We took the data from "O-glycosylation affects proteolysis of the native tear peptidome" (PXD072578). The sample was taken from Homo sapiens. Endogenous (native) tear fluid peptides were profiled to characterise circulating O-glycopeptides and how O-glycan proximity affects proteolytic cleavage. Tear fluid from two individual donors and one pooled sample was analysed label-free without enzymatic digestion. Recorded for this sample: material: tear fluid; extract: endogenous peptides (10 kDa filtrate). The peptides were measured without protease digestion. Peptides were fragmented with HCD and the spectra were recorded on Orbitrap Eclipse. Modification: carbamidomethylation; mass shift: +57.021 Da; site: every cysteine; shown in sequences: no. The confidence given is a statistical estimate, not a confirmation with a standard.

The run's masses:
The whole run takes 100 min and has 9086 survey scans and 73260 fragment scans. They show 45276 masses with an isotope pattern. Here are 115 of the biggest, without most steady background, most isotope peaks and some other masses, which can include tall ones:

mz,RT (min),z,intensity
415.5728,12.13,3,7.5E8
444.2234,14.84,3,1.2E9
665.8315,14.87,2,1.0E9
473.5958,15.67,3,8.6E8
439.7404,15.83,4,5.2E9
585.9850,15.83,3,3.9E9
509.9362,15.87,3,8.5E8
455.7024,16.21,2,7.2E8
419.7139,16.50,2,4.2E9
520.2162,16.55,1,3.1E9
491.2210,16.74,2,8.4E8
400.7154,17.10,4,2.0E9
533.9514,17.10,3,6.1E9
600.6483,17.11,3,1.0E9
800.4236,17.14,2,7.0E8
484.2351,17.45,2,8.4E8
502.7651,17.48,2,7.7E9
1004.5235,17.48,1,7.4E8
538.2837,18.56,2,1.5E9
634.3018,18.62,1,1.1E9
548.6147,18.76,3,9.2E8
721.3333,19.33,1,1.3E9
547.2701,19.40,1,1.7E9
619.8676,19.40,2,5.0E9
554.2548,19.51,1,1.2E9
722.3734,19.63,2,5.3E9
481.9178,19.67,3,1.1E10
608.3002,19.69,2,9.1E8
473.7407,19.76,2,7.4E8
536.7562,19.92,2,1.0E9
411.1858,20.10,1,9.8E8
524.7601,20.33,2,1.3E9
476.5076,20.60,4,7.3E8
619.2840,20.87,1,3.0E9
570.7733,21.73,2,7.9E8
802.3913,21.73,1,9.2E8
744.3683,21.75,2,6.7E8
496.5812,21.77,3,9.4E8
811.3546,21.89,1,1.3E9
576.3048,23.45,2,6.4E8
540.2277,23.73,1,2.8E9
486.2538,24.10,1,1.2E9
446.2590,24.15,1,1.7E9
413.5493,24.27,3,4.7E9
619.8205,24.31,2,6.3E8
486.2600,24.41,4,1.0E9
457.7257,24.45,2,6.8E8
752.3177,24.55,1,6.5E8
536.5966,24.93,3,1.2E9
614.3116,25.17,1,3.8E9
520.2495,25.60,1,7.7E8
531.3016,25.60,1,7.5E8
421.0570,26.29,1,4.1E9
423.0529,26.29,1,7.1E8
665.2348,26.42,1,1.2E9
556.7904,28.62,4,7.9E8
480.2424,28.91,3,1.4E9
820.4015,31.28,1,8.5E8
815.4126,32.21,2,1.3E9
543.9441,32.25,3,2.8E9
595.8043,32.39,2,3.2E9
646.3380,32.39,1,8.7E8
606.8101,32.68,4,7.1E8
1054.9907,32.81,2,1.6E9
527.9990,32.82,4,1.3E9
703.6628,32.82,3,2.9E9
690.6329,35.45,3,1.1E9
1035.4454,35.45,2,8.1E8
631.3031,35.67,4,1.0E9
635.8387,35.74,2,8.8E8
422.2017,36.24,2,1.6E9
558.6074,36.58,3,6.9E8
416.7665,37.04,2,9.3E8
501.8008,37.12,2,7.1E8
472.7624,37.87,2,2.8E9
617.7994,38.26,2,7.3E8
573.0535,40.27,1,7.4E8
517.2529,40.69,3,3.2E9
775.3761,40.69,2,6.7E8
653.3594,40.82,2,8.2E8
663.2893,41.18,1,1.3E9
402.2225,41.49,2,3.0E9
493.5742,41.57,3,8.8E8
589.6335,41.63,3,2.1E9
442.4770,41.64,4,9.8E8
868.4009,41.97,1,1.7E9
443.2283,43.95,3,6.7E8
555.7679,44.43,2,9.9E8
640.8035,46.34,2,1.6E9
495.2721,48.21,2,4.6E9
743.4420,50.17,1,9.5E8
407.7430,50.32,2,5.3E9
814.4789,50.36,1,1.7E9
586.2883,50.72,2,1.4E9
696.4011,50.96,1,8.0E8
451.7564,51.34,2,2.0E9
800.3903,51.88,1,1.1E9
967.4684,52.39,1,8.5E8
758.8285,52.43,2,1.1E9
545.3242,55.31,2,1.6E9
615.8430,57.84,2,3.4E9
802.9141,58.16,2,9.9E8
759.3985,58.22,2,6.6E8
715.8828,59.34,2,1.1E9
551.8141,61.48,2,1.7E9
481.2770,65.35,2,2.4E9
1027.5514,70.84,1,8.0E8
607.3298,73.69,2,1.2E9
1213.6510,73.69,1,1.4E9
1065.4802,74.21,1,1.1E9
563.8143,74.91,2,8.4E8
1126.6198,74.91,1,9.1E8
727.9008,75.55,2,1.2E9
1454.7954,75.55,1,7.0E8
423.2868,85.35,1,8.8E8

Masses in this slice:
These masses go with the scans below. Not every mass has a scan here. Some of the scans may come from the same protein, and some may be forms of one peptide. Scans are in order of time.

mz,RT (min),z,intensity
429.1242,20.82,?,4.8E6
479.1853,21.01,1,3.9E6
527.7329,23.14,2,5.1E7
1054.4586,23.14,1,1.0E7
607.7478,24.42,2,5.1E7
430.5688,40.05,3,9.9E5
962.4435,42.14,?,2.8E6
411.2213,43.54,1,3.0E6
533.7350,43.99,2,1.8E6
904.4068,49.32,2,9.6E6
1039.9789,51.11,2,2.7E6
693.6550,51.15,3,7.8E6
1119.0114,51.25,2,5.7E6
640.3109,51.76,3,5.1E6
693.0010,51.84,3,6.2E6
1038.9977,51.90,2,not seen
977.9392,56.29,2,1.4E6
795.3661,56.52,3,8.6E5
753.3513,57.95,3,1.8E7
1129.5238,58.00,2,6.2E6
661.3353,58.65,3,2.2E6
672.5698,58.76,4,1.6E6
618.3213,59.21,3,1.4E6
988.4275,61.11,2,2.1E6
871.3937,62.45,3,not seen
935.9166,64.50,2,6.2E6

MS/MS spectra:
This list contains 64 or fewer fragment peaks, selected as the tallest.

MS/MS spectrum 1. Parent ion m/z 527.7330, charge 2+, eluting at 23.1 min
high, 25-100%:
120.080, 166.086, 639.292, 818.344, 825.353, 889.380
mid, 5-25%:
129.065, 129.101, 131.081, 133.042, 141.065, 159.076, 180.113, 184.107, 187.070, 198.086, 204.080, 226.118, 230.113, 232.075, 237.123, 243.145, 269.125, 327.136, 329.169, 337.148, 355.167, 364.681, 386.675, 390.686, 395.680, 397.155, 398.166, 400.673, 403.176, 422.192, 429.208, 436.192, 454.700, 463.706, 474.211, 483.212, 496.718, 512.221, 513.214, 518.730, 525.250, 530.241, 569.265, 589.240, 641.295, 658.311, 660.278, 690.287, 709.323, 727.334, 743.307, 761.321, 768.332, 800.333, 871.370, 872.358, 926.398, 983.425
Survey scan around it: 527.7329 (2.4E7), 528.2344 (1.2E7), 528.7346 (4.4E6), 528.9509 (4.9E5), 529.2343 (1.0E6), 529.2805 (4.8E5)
Peptide: AGTGENKCAF
Reliability: 99%
Assignments:
- y(1), 166.086
- y(2), 237.123
- y(3), 397.155
- y(4), 525.250
- y(5), 639.292
- y(6), 768.332
- y(7), 825.353
- y(8), 926.398
- y(8)++, 463.706
- y(9), 983.425
- b(2), 129.065
- b(3), 230.113
- b(7), 658.311
- b(8), 818.344
- b(9), 889.380
- y(8)-H2O++, 454.700
- y(9)-H2O++, 483.212
- b(4)-H2O, 269.125
- b(5)-H2O, 398.166
- b(7)-NH3, 641.295
- b(8)-H2O, 800.333
- b(8)-H2O++, 400.673
- b(9)-H2O, 871.370
- b(9)-NH3, 872.358
- b(9)-H2O++, 436.192
- prec-H2O++, 518.730
- int. GT-CO, 131.081
- int. GT-H2O, 141.065
- int. GT, 159.076
- int. GE, 187.070
- int. CA-CO, 204.080
- int. CA, 232.075
- int. NK, 243.145
- int. NKC, 403.176
- int. GENK, 429.208
- int. NKCA, 474.211
- imm(F), 120.080
- imm(C(cam)), 133.042

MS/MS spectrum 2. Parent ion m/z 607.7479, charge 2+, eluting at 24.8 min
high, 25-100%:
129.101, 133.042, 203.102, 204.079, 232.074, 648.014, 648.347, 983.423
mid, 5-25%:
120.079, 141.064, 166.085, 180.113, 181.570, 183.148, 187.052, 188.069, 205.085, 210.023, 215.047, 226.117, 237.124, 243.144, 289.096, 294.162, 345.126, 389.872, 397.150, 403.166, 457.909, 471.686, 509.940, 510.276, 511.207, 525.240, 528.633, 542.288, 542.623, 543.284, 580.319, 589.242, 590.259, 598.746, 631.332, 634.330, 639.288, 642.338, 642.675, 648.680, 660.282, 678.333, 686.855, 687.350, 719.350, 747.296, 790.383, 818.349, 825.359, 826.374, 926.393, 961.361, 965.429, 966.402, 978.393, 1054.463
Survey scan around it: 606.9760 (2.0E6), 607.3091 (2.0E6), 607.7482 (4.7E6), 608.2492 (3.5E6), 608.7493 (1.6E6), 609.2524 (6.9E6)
Relative to scan 1, this peptide measures about 160.03 Da heavier. Shared peaks include that scan's y(1), y(2), y(3), y(4), y(5), y(7), y(8) and y(9). Shifted by that mass: that scan's b(2) to 289.096 (b(3) here), b(7) to 818.349 (b(8) here), b(8) to 978.393 (b(9) here).
Peptide: CAGTGENKCAF
Reliability: 99%
Assignments:
- y(1), 166.085
- y(2), 237.124
- y(3), 397.150
- y(4), 525.240
- y(5), 639.288
- y(7), 825.359
- y(8), 926.393
- y(9), 983.423
- y(10), 1054.463
- b(2), 232.074
- b(3), 289.096
- b(8), 818.349
- b(9), 978.393
- y(9)-H2O, 965.429
- y(9)-NH3, 966.402
- b(9)-NH3, 961.361
- a(1), 133.042
- a(2), 204.079
- prec-H2O++, 598.746
- int. NK, 243.144
- imm(F), 120.079
- a(2) M+1, 205.085

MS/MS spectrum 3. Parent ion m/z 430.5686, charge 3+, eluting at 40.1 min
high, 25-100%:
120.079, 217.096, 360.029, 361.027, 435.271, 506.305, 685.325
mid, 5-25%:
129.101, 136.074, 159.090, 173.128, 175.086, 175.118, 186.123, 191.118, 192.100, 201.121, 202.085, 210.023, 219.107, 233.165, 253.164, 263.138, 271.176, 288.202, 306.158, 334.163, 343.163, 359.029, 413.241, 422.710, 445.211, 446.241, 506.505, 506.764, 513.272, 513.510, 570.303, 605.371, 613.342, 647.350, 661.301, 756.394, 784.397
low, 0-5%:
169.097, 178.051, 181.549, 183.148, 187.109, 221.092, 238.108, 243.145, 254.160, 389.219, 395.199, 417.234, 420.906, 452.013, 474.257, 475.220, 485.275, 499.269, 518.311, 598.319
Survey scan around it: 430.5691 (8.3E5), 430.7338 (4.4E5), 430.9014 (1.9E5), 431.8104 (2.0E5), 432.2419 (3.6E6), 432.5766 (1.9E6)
Peptide: LRDGAGDVAFIR
Reliability: 99%
Assignments:
- y(1), 175.118
- y(2), 288.202
- y(3), 435.271
- y(4), 506.305
- y(5), 605.371
- y(7)++, 389.219
- b(5), 513.272
- b(6), 570.303
- b(7), 685.325
- b(7)++, 343.163
- b(8), 784.397
- y(2)-NH3, 271.176
- b(2)-NH3, 253.164
- b(7)-H2O++, 334.163
- a(8), 756.394
- imm(F), 120.079

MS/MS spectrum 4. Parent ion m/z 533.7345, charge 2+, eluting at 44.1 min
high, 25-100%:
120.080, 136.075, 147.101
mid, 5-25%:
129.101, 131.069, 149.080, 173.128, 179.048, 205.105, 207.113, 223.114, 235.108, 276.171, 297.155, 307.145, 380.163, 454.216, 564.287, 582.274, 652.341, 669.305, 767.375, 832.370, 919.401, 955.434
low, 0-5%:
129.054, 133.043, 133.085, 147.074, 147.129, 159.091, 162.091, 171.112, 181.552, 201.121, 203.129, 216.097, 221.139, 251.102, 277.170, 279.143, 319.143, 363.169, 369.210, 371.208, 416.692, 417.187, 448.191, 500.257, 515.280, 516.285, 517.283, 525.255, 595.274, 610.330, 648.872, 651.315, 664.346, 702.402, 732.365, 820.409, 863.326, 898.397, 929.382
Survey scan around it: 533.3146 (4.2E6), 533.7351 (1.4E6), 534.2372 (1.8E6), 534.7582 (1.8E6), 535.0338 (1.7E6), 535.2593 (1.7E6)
Peptide: FSYSGAFKC
Reliability: 99%
Assignments:
- y(1), 179.048
- y(2), 307.145
- y(3), 454.216
- y(4), 525.255
- y(5), 582.274
- y(6), 669.305
- y(7), 832.370
- y(7)++, 416.692
- y(8), 919.401
- b(2), 235.108
- b(3)-H2O, 380.163
- a(2), 207.113
- int. SGA, 216.097
- int. SGAF, 363.169
- imm(F), 120.080
- imm(C(cam)), 133.043
- imm(Y), 136.075

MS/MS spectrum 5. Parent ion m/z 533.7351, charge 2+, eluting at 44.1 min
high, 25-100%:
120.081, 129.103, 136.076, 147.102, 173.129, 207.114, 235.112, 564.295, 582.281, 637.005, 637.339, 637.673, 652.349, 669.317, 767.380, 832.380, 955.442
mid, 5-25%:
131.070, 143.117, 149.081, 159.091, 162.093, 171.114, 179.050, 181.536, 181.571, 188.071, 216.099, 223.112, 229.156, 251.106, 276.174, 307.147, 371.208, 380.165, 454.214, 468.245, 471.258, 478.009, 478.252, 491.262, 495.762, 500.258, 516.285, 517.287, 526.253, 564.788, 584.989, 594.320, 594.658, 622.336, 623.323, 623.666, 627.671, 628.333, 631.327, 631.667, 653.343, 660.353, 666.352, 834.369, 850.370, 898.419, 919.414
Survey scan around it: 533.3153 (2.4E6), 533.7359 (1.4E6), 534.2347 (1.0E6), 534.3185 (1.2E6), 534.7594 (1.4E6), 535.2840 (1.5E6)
Same precursor as scan 4 and at about the same time. The peaks in common include scan 4's b(2), y(1), y(2), y(3), y(5), y(6), y(7) and y(8).
Peptide: FSYSGAFKC
Reliability: 99%
Assignments:
- y(1), 179.050
- y(2), 307.147
- y(3), 454.214
- y(5), 582.281
- y(6), 669.317
- y(7), 832.380
- y(8), 919.414
- b(2), 235.112
- b(3)-H2O, 380.165
- a(2), 207.114
- imm(F), 120.081
- imm(Y), 136.076

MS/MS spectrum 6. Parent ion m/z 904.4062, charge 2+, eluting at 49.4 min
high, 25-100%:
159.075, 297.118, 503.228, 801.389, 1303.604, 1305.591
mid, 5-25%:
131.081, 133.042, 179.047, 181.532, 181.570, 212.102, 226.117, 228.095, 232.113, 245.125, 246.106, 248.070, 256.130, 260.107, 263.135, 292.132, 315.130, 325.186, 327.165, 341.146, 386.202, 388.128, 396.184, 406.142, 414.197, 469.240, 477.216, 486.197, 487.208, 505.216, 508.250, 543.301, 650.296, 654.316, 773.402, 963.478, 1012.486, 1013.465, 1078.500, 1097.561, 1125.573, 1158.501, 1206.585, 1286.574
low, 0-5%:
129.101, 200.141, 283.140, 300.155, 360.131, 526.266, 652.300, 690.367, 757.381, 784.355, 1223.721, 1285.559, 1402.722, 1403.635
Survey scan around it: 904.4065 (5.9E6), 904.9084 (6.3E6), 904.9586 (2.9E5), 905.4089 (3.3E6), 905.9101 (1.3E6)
Peptide: SASCVPGADKGQFPNLC
Reliability: 99%
Assignments:
- y(1), 179.047
- y(2), 292.132
- y(4), 503.228
- y(5), 650.296
- y(8), 963.478
- y(9), 1078.500
- y(12), 1303.604
- y(12)++, 652.300
- b(2), 159.075
- b(3), 246.106
- b(4), 406.142
- b(5), 505.216
- b(12), 1158.501
- b(13), 1305.591
- y(4)-NH3, 486.197
- y(12)-NH3, 1286.574
- b(3)-H2O, 228.095
- b(4)-H2O, 388.128
- a(2), 131.081
- a(5), 477.216
- int. PN, 212.102
- int. PGA, 226.117
- int. CV-CO, 232.113
- int. SC, 248.070
- int. CV, 260.107
- int. PNL, 325.186
- int. PGAD, 341.146
- int. PGADK, 469.240
- imm(C(cam)), 133.042

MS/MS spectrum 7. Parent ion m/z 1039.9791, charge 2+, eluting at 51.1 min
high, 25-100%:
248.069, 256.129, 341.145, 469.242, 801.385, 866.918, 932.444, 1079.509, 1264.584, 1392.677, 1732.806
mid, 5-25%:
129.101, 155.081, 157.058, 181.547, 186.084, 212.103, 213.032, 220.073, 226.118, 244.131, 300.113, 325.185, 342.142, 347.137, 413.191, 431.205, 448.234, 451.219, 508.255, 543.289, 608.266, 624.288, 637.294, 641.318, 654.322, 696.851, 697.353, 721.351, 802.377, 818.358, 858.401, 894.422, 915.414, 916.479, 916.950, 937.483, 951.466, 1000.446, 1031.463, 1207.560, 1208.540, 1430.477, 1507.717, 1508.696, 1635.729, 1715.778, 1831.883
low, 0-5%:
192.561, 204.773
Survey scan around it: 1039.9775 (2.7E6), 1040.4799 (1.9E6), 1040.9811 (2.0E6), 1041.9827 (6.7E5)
Peptide: SCVPGADKGQFPNLCRLC
Reliability: 99%
Assignments:
- y(3), 448.234
- y(4), 608.266
- y(5), 721.351
- y(7), 932.444
- y(8), 1079.509
- y(9), 1207.560
- y(10), 1264.584
- y(11), 1392.677
- y(11)++, 696.851
- y(12), 1507.717
- y(15), 1732.806
- y(15)++, 866.918
- y(16), 1831.883
- b(2), 248.069
- b(3), 347.137
- b(10), 1000.446
- b(16)++, 894.422
- y(3)-NH3, 431.205
- y(6)-NH3, 818.358
- y(7)-NH3, 915.414
- y(10)-NH3++, 624.288
- y(15)-NH3, 1715.778
- y(15)-NH3++, 858.401
- a(2), 220.073
- prec-NH3++, 1031.463
- int. PG, 155.081
- int. PN, 212.103
- int. PGA, 226.118
- int. PNL, 325.185
- int. PGAD, 341.145
- int. PGADK, 469.242
- int. PNLCR, 641.318
- y(11)++ M+1, 697.353

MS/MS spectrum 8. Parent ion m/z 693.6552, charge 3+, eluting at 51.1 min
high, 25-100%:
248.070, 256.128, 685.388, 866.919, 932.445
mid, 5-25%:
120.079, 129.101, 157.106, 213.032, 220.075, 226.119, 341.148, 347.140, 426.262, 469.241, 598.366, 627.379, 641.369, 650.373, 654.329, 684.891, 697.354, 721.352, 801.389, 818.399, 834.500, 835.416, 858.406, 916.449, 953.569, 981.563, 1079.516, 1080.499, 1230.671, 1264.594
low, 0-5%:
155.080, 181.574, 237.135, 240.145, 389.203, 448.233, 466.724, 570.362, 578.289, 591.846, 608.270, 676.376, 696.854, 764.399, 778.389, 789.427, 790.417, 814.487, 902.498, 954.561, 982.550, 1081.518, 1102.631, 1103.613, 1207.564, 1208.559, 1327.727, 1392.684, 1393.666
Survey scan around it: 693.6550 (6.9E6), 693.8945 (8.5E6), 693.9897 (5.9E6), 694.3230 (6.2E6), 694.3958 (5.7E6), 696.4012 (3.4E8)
Same neutral mass as scan 7, in a different charge state and at about the same time. The peaks in common include that scan's y(5), y(7), y(8), y(9), y(10), y(11), y(11)++ and y(15)++.
Peptide: SCVPGADKGQFPNLCRLC
Reliability: 99%
Assignments:
- y(3), 448.233
- y(4), 608.270
- y(5), 721.352
- y(7), 932.445
- y(7)++, 466.724
- y(8), 1079.516
- y(9), 1207.564
- y(10), 1264.594
- y(11), 1392.684
- y(11)++, 696.854
- y(14)++, 818.399
- y(15)++, 866.919
- y(16)++, 916.449
- b(2), 248.070
- b(3), 347.140
- y(15)-NH3++, 858.406
- a(2), 220.075
- int. PG, 155.080
- int. PGA, 226.119
- int. PGAD, 341.148
- int. PGADK, 469.241
- imm(F), 120.079
- y(11)++ M+1, 697.354
- y(9) M+1, 1208.559
Probable second peptide in the scan: RQLSLPRFPSVS [z=2] - y(4) 389.203, b(5) 598.366, y(7) 789.427, y(10) 1102.631

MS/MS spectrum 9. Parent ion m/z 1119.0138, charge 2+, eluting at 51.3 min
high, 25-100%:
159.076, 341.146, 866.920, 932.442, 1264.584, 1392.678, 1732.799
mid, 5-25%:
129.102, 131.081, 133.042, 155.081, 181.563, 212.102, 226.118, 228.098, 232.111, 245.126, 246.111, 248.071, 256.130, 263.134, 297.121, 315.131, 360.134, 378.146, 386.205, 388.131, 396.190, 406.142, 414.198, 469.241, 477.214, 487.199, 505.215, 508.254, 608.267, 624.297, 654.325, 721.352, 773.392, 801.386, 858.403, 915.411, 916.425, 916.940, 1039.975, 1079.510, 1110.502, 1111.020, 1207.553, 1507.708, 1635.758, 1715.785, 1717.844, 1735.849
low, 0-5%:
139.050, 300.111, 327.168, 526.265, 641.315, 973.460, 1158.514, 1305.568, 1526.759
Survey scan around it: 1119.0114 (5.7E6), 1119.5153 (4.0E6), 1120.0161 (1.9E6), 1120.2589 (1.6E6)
Relative to scan 8, this peptide measures about 158.07 Da heavier. Shared peaks include scan 8's y(4), y(5), y(7), y(8), y(9), y(10), y(11) and y(15)++. Moved by the same mass: that scan's b(2) to 406.142 (b(4) here), b(3) to 505.215 (b(5) here).
Peptide: SASCVPGADKGQFPNLCRLC
Reliability: 99%
Assignments:
- y(4), 608.267
- y(5), 721.352
- y(7), 932.442
- y(8), 1079.510
- y(9), 1207.553
- y(10), 1264.584
- y(11), 1392.678
- y(12), 1507.708
- y(14), 1635.758
- y(15), 1732.799
- y(15)++, 866.920
- y(18)++, 1039.975
- b(2), 159.076
- b(3), 246.111
- b(4), 406.142
- b(5), 505.215
- b(10), 973.460
- b(12), 1158.514
- b(13), 1305.568
- y(7)-NH3, 915.411
- y(10)-NH3++, 624.297
- y(15)-NH3, 1715.785
- y(15)-NH3++, 858.403
- b(3)-H2O, 228.098
- b(4)-H2O, 388.131
- b(5)-H2O, 487.199
- a(2), 131.081
- prec-NH3++, 1110.502
- int. PG, 155.081
- int. PN, 212.102
- int. PGA, 226.118
- int. FP, 245.126
- int. SC, 248.071
- int. PGAD, 341.146
- int. PGADK, 469.241
- int. PNLCR, 641.315
- imm(C(cam)), 133.042

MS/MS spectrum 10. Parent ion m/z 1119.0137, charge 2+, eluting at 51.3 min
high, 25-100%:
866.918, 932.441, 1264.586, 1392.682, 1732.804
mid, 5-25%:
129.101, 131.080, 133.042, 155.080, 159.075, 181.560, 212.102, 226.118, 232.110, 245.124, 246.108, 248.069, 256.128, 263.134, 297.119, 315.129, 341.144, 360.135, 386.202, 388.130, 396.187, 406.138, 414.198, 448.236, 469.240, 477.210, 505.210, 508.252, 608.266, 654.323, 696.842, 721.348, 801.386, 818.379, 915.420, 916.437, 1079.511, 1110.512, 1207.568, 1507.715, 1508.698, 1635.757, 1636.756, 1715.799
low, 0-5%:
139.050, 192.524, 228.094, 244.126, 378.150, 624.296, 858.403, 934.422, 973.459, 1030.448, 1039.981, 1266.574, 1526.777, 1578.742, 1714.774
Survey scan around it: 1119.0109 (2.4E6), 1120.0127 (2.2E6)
Same precursor as scan 9 and at about the same time. The peaks in common include scan 9's y(9), y(10), y(11), y(12), y(14), y(15), y(15)++ and y(18)++.
Peptide: SASCVPGADKGQFPNLCRLC
Reliability: 99%
Assignments:
- y(3), 448.236
- y(4), 608.266
- y(5), 721.348
- y(7), 932.441
- y(8), 1079.511
- y(9), 1207.568
- y(10), 1264.586
- y(11), 1392.682
- y(11)++, 696.842
- y(12), 1507.715
- y(13), 1578.742
- y(14), 1635.757
- y(14)++, 818.379
- y(15), 1732.804
- y(15)++, 866.918
- y(16)++, 916.437
- y(18)++, 1039.981
- b(2), 159.075
- b(3), 246.108
- b(4), 406.138
- b(5), 505.210
- b(10), 973.459
- b(11), 1030.448
- y(7)-NH3, 915.420
- y(10)-NH3++, 624.296
- y(15)-NH3, 1715.799
- y(15)-NH3++, 858.403
- b(3)-H2O, 228.094
- b(4)-H2O, 388.130
- a(2), 131.080
- a(5), 477.210
- prec-NH3++, 1110.512
- int. PG, 155.080
- int. PN, 212.102
- int. PGA, 226.118
- int. DK, 244.126
- int. SC, 248.069
- int. PGAD, 341.144
- int. PGADK, 469.240
- imm(C(cam)), 133.042
- y(14) M+1, 1636.756

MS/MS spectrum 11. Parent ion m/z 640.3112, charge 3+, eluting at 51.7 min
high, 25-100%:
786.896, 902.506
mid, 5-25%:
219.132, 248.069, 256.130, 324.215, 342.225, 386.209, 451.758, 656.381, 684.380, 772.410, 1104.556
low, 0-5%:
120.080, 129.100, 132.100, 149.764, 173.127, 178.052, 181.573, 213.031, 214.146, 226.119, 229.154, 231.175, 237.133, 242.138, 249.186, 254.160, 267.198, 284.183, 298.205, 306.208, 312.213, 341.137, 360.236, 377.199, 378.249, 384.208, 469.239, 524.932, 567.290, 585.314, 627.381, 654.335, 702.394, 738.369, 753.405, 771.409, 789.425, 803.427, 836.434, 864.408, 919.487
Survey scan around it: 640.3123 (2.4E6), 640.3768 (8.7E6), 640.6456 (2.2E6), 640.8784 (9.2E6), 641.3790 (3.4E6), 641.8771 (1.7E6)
Relative to scan 7, the neutral mass is about 160.03 Da lighter. The peaks in common include that scan's b(2). Moved by the same mass, divided by the ion's charge: scan 7's y(7) to 772.410 (y(6) here), y(8) to 919.487 (y(7) here), y(10) to 1104.556 (y(9) here), y(15)++ to 786.896 (y(14)++ here).
Peptide: SCVPGADKGQFPNLCRL
Reliability: 90%
Assignments:
- y(1), 132.100
- y(6), 772.410
- y(7), 919.487
- y(9), 1104.556
- y(13)++, 738.369
- y(14)++, 786.896
- y(14)+++, 524.932
- y(15)++, 836.434
- b(2), 248.069
- imm(F), 120.080

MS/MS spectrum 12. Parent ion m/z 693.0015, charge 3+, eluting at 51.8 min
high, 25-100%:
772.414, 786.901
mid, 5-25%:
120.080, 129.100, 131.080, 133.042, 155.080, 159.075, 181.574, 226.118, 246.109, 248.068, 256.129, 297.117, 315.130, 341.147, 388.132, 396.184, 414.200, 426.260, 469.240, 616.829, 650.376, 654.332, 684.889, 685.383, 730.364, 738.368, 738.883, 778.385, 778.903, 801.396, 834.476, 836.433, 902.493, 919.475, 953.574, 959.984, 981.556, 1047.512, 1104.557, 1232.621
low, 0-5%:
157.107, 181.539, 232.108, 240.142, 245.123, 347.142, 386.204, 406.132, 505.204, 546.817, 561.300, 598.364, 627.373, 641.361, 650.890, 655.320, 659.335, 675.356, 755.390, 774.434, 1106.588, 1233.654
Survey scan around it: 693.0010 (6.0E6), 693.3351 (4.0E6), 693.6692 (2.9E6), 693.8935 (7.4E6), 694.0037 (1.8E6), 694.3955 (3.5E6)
Against scan 11, this peptide measures about 158.07 Da heavier. The peaks in common include that scan's y(6), y(7), y(9), y(13)++, y(14)++ and y(15)++. Moved by the same mass: that scan's b(2) to 406.132 (b(4) here).
Peptide: SASCVPGADKGQFPNLCRL
Reliability: 99%
Assignments:
- y(5), 675.356
- y(6), 772.414
- y(7), 919.475
- y(9), 1104.557
- y(10)++, 616.829
- y(13)++, 738.368
- y(14)++, 786.901
- y(15)++, 836.433
- y(17)++, 959.984
- b(2), 159.075
- b(3), 246.109
- b(4), 406.132
- b(5), 505.204
- y(6)-NH3, 755.390
- y(14)-NH3++, 778.385
- b(4)-H2O, 388.132
- a(2), 131.080
- int. PG, 155.080
- int. PGA, 226.118
- int. SC, 248.068
- int. PGADK, 469.240
- imm(F), 120.080
- imm(C(cam)), 133.042

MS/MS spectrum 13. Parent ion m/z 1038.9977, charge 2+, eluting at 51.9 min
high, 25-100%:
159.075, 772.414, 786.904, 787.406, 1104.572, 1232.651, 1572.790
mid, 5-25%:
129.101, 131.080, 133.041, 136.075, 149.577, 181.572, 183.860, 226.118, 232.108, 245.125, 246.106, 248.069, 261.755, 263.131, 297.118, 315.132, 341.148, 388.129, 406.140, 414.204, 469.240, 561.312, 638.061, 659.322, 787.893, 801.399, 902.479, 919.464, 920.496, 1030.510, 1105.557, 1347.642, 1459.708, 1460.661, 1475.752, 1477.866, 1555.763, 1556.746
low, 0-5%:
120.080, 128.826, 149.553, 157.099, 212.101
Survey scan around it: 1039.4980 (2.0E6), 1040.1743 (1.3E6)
Same neutral mass as scan 12, at another charge and at about the same time. The peaks in common include scan 12's b(2), b(3), b(4), y(6), y(7), y(9) and y(14)++.
Peptide: SASCVPGADKGQFPNLCRL
Reliability: 99%
Assignments:
- y(4), 561.312
- y(6), 772.414
- y(7), 919.464
- y(9), 1104.572
- y(10), 1232.651
- y(13), 1475.752
- y(14), 1572.790
- y(14)++, 786.904
- b(2), 159.075
- b(3), 246.106
- b(4), 406.140
- y(8)-NH3, 1030.510
- y(14)-NH3, 1555.763
- b(4)-H2O, 388.129
- a(2), 131.080
- int. PN, 212.101
- int. PGA, 226.118
- int. SC, 248.069
- int. PGADK, 469.240
- imm(F), 120.080
- imm(C(cam)), 133.041
- y(14)++ M+1, 787.406

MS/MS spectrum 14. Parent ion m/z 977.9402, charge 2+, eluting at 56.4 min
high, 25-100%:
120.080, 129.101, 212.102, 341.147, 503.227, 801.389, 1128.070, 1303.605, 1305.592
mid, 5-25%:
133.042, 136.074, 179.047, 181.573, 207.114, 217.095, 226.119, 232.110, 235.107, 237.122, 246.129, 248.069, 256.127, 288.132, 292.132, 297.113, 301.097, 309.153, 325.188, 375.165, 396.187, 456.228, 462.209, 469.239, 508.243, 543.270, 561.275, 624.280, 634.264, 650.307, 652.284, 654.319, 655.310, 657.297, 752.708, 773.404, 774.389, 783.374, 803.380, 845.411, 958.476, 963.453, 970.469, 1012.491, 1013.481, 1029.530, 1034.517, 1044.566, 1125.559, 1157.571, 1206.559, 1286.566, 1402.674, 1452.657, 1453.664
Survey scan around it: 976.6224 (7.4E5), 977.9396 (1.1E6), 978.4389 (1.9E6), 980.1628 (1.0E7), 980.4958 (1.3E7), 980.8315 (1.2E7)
Against scan 6, the neutral mass is about 147.07 Da heavier. Recurring here: scan 6's y(1), y(2), y(4), y(5) and y(12). Shifted by that mass: scan 6's b(5) to 652.284 (b(6) here), b(12) to 1305.592 (b(13) here), b(13) to 1452.657 (b(14) here).
Peptide: FSASCVPGADKGQFPNLC
Reliability: 99%
Assignments:
- y(1), 179.047
- y(2), 292.132
- y(4), 503.227
- y(5), 650.307
- y(11), 1206.559
- y(12), 1303.605
- y(13), 1402.674
- b(2), 235.107
- b(6), 652.284
- b(13), 1305.592
- b(14), 1452.657
- y(12)-NH3, 1286.566
- b(2)-H2O, 217.095
- b(3)-H2O, 288.132
- b(4)-H2O, 375.165
- b(6)-H2O, 634.264
- a(2), 207.114
- a(6), 624.280
- int. PGA, 226.119
- int. PNL, 325.188
- int. PGAD, 341.147
- int. PGADK, 469.239
- imm(F), 120.080
- imm(C(cam)), 133.042
- b(14) M+1, 1453.664

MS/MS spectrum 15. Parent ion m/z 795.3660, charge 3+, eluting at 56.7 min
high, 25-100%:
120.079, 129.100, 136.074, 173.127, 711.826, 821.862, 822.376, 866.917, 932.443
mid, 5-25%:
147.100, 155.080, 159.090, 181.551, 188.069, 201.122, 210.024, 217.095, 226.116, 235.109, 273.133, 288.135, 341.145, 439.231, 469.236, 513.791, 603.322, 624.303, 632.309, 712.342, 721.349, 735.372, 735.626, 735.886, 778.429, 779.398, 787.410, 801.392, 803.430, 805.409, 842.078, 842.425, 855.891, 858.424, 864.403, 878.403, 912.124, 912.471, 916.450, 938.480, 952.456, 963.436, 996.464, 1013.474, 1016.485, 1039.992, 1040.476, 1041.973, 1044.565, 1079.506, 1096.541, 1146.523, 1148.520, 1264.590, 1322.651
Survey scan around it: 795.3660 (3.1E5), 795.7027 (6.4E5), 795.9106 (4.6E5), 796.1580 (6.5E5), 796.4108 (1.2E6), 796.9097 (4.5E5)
Against scan 9, this peptide measures about 147.06 Da heavier. Shared peaks include that scan's y(5), y(7), y(8), y(10), y(15)++ and y(18)++.
Peptide: FSASCVPGADKGQFPNLCRLC
Reliability: 90%
Assignments:
- y(5), 721.349
- y(7), 932.443
- y(8), 1079.506
- y(10), 1264.590
- y(15)++, 866.917
- y(16)++, 916.450
- y(17)++, 996.464
- y(18)++, 1039.992
- b(2), 235.109
- b(2)-H2O, 217.095
- b(3)-H2O, 288.135
- int. PGA, 226.116
- int. PGAD, 341.145
- imm(F), 120.079

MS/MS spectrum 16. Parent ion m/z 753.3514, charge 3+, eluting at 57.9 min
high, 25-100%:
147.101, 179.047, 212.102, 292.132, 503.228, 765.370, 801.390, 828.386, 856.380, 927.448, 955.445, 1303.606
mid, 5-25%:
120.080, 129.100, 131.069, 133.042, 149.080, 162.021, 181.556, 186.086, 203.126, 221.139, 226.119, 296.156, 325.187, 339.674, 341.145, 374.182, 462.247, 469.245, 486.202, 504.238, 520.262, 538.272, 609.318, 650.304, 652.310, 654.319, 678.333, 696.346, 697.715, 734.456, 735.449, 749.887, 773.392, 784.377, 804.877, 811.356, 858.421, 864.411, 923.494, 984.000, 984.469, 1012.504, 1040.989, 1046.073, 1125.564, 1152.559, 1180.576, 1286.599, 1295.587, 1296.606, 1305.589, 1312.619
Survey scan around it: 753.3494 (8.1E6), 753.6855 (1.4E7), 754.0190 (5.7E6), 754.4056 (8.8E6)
Compared with scan 14, the neutral mass is about 303.17 Da heavier. The peaks in common include scan 14's y(1), y(2), y(4), y(5) and y(12). Moved by the same mass: scan 14's b(2) to 538.272 (b(4) here), b(6) to 955.445 (b(8) here).
Peptide: RFFSASCVPGADKGQFPNLC
Reliability: 99%
Assignments:
- y(1), 179.047
- y(2), 292.132
- y(4), 503.228
- y(5), 650.304
- y(12), 1303.606
- y(12)++, 652.310
- b(4), 538.272
- b(5), 609.318
- b(6), 696.346
- b(7), 856.380
- b(8), 955.445
- b(11), 1180.576
- b(12), 1295.587
- b(15)++, 804.877
- y(4)-NH3, 486.202
- y(12)-NH3, 1286.599
- b(4)-H2O, 520.262
- b(5)-H2O++, 296.156
- b(6)-H2O, 678.333
- b(6)-H2O++, 339.674
- a(7), 828.386
- a(8), 927.448
- a(11), 1152.559
- int. GQ, 186.086
- int. PN, 212.102
- int. PGA, 226.119
- int. PNL, 325.187
- int. PGAD, 341.145
- imm(F), 120.080
- imm(C(cam)), 133.042

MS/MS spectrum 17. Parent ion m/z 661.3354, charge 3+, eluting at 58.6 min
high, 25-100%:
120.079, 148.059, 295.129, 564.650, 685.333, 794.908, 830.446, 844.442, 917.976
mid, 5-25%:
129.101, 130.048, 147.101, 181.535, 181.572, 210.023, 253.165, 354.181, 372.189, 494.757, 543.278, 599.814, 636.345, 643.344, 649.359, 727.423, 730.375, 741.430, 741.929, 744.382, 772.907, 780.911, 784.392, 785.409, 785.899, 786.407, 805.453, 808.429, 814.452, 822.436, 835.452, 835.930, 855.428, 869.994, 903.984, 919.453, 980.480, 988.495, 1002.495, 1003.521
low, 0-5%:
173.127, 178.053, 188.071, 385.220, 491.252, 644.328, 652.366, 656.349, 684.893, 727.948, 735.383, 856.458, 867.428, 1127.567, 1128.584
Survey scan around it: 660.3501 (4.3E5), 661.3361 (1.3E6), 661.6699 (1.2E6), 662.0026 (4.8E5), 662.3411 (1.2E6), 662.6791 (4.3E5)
Against scan 3, this peptide measures about 692.30 Da heavier. The peaks in common include scan 3's b(7) and b(8). Moved by the same mass: scan 3's y(1) to 867.428 (y(7) here), y(3) to 1127.567 (y(9) here).
Peptide: LRDGAGDVAFIRESTVFE
Reliability: 99%
Assignments:
- y(1), 148.059
- y(2), 295.129
- y(7), 867.428
- y(9), 1127.567
- y(10)++, 599.814
- b(3), 385.220
- b(7), 685.333
- b(8), 784.392
- b(9), 855.428
- b(10), 1002.495
- b(12)++, 636.345
- b(14)++, 744.382
- b(15)++, 794.908
- b(16)++, 844.442
- b(17)++, 917.976
- y(1)-H2O, 130.048
- b(2)-NH3, 253.165
- b(14)-H2O++, 735.383
- b(15)-H2O++, 785.899
- b(15)-NH3++, 786.407
- b(16)-H2O++, 835.452
- b(16)-NH3++, 835.930
- imm(F), 120.079

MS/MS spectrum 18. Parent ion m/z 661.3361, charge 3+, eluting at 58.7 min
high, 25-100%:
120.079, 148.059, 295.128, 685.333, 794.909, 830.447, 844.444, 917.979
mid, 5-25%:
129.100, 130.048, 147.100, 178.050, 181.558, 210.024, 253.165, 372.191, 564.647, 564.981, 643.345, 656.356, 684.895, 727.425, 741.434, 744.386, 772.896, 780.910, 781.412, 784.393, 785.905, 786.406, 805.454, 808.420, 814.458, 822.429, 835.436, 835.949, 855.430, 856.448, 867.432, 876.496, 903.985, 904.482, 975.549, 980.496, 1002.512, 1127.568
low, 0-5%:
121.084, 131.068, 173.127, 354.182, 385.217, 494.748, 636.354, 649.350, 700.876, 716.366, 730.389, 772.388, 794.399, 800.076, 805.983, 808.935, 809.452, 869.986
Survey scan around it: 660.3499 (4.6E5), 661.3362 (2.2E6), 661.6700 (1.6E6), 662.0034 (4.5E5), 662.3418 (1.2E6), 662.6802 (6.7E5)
Same precursor as scan 17 and at about the same time. Recurring here: that scan's b(14)++, b(15)++, b(16)++, b(17)++, y(1), y(2), y(7) and y(9).
Peptide: LRDGAGDVAFIRESTVFE
Reliability: 99%
Assignments:
- y(1), 148.059
- y(2), 295.128
- y(7), 867.432
- y(8), 980.496
- y(9), 1127.568
- y(11)++, 649.350
- b(3), 385.217
- b(7), 685.333
- b(8), 784.393
- b(9), 855.430
- b(10), 1002.512
- b(12)++, 636.354
- b(13)++, 700.876
- b(14)++, 744.386
- b(15)++, 794.909
- b(16)++, 844.444
- b(17)++, 917.979
- y(1)-H2O, 130.048
- b(2)-NH3, 253.165
- b(15)-H2O++, 785.905
- b(15)-NH3++, 786.406
- b(16)-H2O++, 835.436
- imm(F), 120.079
- imm(F) M+1, 121.084

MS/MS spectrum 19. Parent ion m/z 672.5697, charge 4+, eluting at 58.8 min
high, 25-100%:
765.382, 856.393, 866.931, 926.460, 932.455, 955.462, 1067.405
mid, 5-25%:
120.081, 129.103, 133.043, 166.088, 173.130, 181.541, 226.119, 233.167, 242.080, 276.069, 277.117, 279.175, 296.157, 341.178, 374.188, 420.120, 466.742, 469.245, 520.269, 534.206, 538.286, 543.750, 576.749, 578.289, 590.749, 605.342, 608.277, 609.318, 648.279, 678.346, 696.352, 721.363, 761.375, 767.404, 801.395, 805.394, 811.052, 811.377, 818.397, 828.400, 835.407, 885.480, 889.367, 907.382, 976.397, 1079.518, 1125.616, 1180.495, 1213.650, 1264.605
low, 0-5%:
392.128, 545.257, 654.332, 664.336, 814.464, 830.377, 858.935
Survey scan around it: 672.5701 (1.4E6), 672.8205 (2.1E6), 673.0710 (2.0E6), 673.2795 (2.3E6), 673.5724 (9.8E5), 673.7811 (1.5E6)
Compared with scan 15, the neutral mass is about 303.17 Da heavier. Recurring here: that scan's y(5), y(7), y(8), y(10) and y(15)++. Moved by the same mass: scan 15's b(2) to 538.286 (b(4) here).
Peptide: RFFSASCVPGADKGQFPNLCRLC
Reliability: 90%
Assignments:
- y(4), 608.277
- y(5), 721.363
- y(6), 835.407
- y(7), 932.455
- y(8), 1079.518
- y(10), 1264.605
- y(14)++, 818.397
- y(15)++, 866.931
- y(15)+++, 578.289
- b(4), 538.286
- b(5), 609.318
- b(6), 696.352
- b(7), 856.393
- b(8), 955.462
- b(4)-H2O, 520.269
- b(5)-H2O++, 296.157
- b(6)-H2O, 678.346
- int. PGADK, 469.245
- imm(F), 120.081

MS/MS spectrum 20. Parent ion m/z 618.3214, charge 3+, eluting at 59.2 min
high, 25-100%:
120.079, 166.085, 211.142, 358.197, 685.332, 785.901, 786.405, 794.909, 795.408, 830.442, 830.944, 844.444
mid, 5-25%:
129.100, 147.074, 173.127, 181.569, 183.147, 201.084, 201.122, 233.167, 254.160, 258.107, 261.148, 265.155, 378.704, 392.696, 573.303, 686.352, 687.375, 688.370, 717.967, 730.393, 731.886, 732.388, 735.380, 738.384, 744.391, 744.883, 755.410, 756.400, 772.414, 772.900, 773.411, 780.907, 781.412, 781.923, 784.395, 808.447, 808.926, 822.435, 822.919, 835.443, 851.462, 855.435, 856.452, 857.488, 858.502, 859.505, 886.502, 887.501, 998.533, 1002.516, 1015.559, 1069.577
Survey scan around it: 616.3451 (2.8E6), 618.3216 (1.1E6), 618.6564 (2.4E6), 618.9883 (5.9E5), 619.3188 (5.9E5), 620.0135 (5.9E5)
Against scan 17, the neutral mass is about 129.04 Da lighter. The peaks in common include scan 17's b(7), b(8), b(9), b(10), b(14)++, b(15)++ and b(16)++. Moved by the same mass: scan 17's y(2) to 166.085 (y(1) here), y(7) to 738.384 (y(6) here), y(9) to 998.533 (y(8) here).
Peptide: LRDGAGDVAFIRESTVF
Reliability: 99%
Assignments:
- y(1), 166.085
- y(2), 265.155
- y(6), 738.384
- y(7), 851.462
- y(8), 998.533
- y(9), 1069.577
- b(7), 685.332
- b(8), 784.395
- b(8)++, 392.696
- b(9), 855.435
- b(10), 1002.516
- b(14)++, 744.391
- b(15)++, 794.909
- b(16)++, 844.444
- b(14)-H2O++, 735.380
- b(15)-H2O++, 785.901
- b(15)-NH3++, 786.405
- b(16)-H2O++, 835.443
- a(8), 756.400
- imm(F), 120.079
- b(15)++ M+1, 795.408

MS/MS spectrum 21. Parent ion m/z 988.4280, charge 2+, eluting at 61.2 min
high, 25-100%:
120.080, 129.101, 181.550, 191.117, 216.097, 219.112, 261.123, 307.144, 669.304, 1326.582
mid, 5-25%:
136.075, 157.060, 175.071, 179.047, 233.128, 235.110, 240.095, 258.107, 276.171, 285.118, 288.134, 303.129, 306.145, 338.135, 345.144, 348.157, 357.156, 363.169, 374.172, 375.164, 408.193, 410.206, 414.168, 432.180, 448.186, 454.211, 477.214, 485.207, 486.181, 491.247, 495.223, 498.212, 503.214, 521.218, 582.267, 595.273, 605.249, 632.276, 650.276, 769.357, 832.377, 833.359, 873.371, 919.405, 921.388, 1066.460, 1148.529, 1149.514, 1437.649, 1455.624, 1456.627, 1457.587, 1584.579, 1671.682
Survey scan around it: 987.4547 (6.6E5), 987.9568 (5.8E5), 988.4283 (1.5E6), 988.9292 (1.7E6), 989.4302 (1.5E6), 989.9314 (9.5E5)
Relative to scan 5, the neutral mass is about 909.39 Da heavier. The peaks in common include that scan's y(1), y(2), y(3), y(5), y(6) and y(8).
Peptide: AFSSQEPYFSYSGAFKC
Reliability: 99%
Assignments:
- y(1), 179.047
- y(2), 307.144
- y(3), 454.211
- y(5), 582.267
- y(6), 669.304
- y(8), 919.405
- y(9), 1066.460
- y(11), 1326.582
- y(12), 1455.624
- b(2), 219.112
- b(3), 306.145
- b(6), 650.276
- b(3)-H2O, 288.134
- b(4)-H2O, 375.164
- a(2), 191.117
- int. SS-H2O, 157.060
- int. SS, 175.071
- int. SQ, 216.097
- int. PY-CO, 233.128
- int. QE, 258.107
- int. PY, 261.123
- int. FK, 276.171
- int. SSQ-H2O, 285.118
- int. SSQ, 303.129
- int. SYS, 338.135
- int. PYF, 408.193
- int. PYFS, 495.223
- imm(F), 120.080
- imm(Y), 136.075
- y(12) M+1, 1456.627

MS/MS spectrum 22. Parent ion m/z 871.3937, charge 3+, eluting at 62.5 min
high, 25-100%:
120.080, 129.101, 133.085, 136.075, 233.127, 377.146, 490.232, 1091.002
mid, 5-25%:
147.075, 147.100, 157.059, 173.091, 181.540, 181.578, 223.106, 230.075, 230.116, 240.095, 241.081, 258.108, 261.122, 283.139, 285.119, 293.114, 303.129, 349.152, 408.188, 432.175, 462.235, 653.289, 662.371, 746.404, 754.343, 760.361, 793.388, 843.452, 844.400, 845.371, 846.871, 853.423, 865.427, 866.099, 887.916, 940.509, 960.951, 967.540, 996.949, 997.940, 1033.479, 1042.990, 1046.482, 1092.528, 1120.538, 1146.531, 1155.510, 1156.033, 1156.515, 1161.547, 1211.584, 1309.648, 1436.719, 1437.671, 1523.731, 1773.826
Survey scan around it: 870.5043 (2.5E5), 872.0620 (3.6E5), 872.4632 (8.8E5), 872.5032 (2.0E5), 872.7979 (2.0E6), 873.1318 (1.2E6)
Peptide: SSQEPYFSYSGAFKCLRDGAGDVA
Reliability: 90%
Assignments:
- y(8), 760.361
- y(10), 1033.479
- y(11), 1161.547
- y(14), 1436.719
- y(15), 1523.731
- y(17), 1773.826
- y(18)++, 960.951
- y(21)++, 1155.510
- b(3), 303.129
- b(4), 432.175
- b(19)++, 1091.002
- y(21)-H2O++, 1146.531
- b(2)-H2O, 157.059
- b(3)-H2O, 285.119
- a(2), 147.075
- imm(F), 120.080
- imm(Y), 136.075

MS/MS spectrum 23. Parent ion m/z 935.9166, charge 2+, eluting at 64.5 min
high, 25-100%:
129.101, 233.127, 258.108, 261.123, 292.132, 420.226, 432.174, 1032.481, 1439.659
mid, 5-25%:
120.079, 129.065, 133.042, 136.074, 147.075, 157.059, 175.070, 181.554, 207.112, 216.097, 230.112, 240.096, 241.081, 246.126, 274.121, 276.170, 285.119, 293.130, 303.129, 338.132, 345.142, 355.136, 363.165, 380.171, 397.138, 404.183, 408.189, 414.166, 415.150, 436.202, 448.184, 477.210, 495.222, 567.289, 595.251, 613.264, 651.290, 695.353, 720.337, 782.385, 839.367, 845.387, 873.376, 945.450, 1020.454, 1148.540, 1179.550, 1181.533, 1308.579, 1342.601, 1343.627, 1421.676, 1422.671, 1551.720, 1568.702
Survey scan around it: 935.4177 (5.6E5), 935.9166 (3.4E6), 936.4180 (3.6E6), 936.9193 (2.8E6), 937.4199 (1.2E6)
Compared with scan 22, the neutral mass is about 741.34 Da lighter. Recurring here: scan 22's b(3) and b(4). Shifted by that mass: that scan's y(10) to 292.132 (y(2) here), y(15) to 782.385 (y(7) here), y(17) to 1032.481 (y(9) here).
Peptide: SSQEPYFSYSGAFKCL
Reliability: 99%
Assignments:
- y(2), 292.132
- y(3), 420.226
- y(4), 567.289
- y(6), 695.353
- y(7), 782.385
- y(8), 945.450
- y(9), 1032.481
- y(10), 1179.550
- y(11), 1342.601
- y(12), 1439.659
- y(12)++, 720.337
- y(13), 1568.702
- b(2), 175.070
- b(3), 303.129
- b(4), 432.174
- b(7), 839.367
- y(2)-H2O, 274.121
- b(2)-H2O, 157.059
- b(3)-H2O, 285.119
- b(4)-H2O, 414.166
- b(4)-NH3, 415.150
- a(2), 147.075
- int. GA, 129.065
- int. SQ, 216.097
- int. QE-CO, 230.112
- int. PY-CO, 233.127
- int. QE-H2O, 240.096
- int. QE, 258.108
- int. PY, 261.123
- int. FK, 276.170
- int. SYS, 338.132
- int. SQE, 345.142
- int. SGAF, 363.165
- int. PYF, 408.189
- int. FKC, 436.202
- int. PYFS, 495.222
- imm(F), 120.079
- imm(C(cam)), 133.042
- imm(Y), 136.074

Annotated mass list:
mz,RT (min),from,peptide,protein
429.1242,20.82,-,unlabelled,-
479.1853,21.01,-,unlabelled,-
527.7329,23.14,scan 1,AGTGENKCAF,LTF
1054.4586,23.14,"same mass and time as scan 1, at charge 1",AGTGENKCAF,LTF
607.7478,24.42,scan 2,CAGTGENKCAF,LTF
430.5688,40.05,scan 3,LRDGAGDVAFIR,LTF
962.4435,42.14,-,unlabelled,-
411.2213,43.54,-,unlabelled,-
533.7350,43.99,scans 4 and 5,FSYSGAFKC,LTF
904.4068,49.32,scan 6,SASCVPGADKGQFPNLC,LTF
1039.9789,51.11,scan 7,SCVPGADKGQFPNLCRLC,LTF
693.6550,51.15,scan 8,SCVPGADKGQFPNLCRLC,LTF
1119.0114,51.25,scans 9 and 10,SASCVPGADKGQFPNLCRLC,LTF
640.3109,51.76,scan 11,SCVPGADKGQFPNLCRL,LTF
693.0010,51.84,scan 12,SASCVPGADKGQFPNLCRL,LTF
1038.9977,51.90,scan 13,SASCVPGADKGQFPNLCRL,LTF
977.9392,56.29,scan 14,FSASCVPGADKGQFPNLC,LTF
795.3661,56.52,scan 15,FSASCVPGADKGQFPNLCRLC,LTF
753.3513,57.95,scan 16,RFFSASCVPGADKGQFPNLC,LTF
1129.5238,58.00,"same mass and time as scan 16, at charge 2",RFFSASCVPGADKGQFPNLC,LTF
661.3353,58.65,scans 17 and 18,LRDGAGDVAFIRESTVFE,LTF
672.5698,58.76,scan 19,RFFSASCVPGADKGQFPNLCRLC,LTF
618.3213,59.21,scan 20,LRDGAGDVAFIRESTVF,LTF
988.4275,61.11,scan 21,AFSSQEPYFSYSGAFKC,LTF
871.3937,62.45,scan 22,SSQEPYFSYSGAFKCLRDGAGDVA,LTF
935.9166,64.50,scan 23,SSQEPYFSYSGAFKCL,LTF

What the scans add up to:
- Scans 1, 2, 3, 4, 5, 6, 7, 8, 9, 10, 11, 12, 13, 14, 15, 16, 17, 18, 19, 20, 21, 22 and 23: 18 peptides of Lactotransferrin (LTF, P02788). These scans cover residues 170-235 of its 710 residues.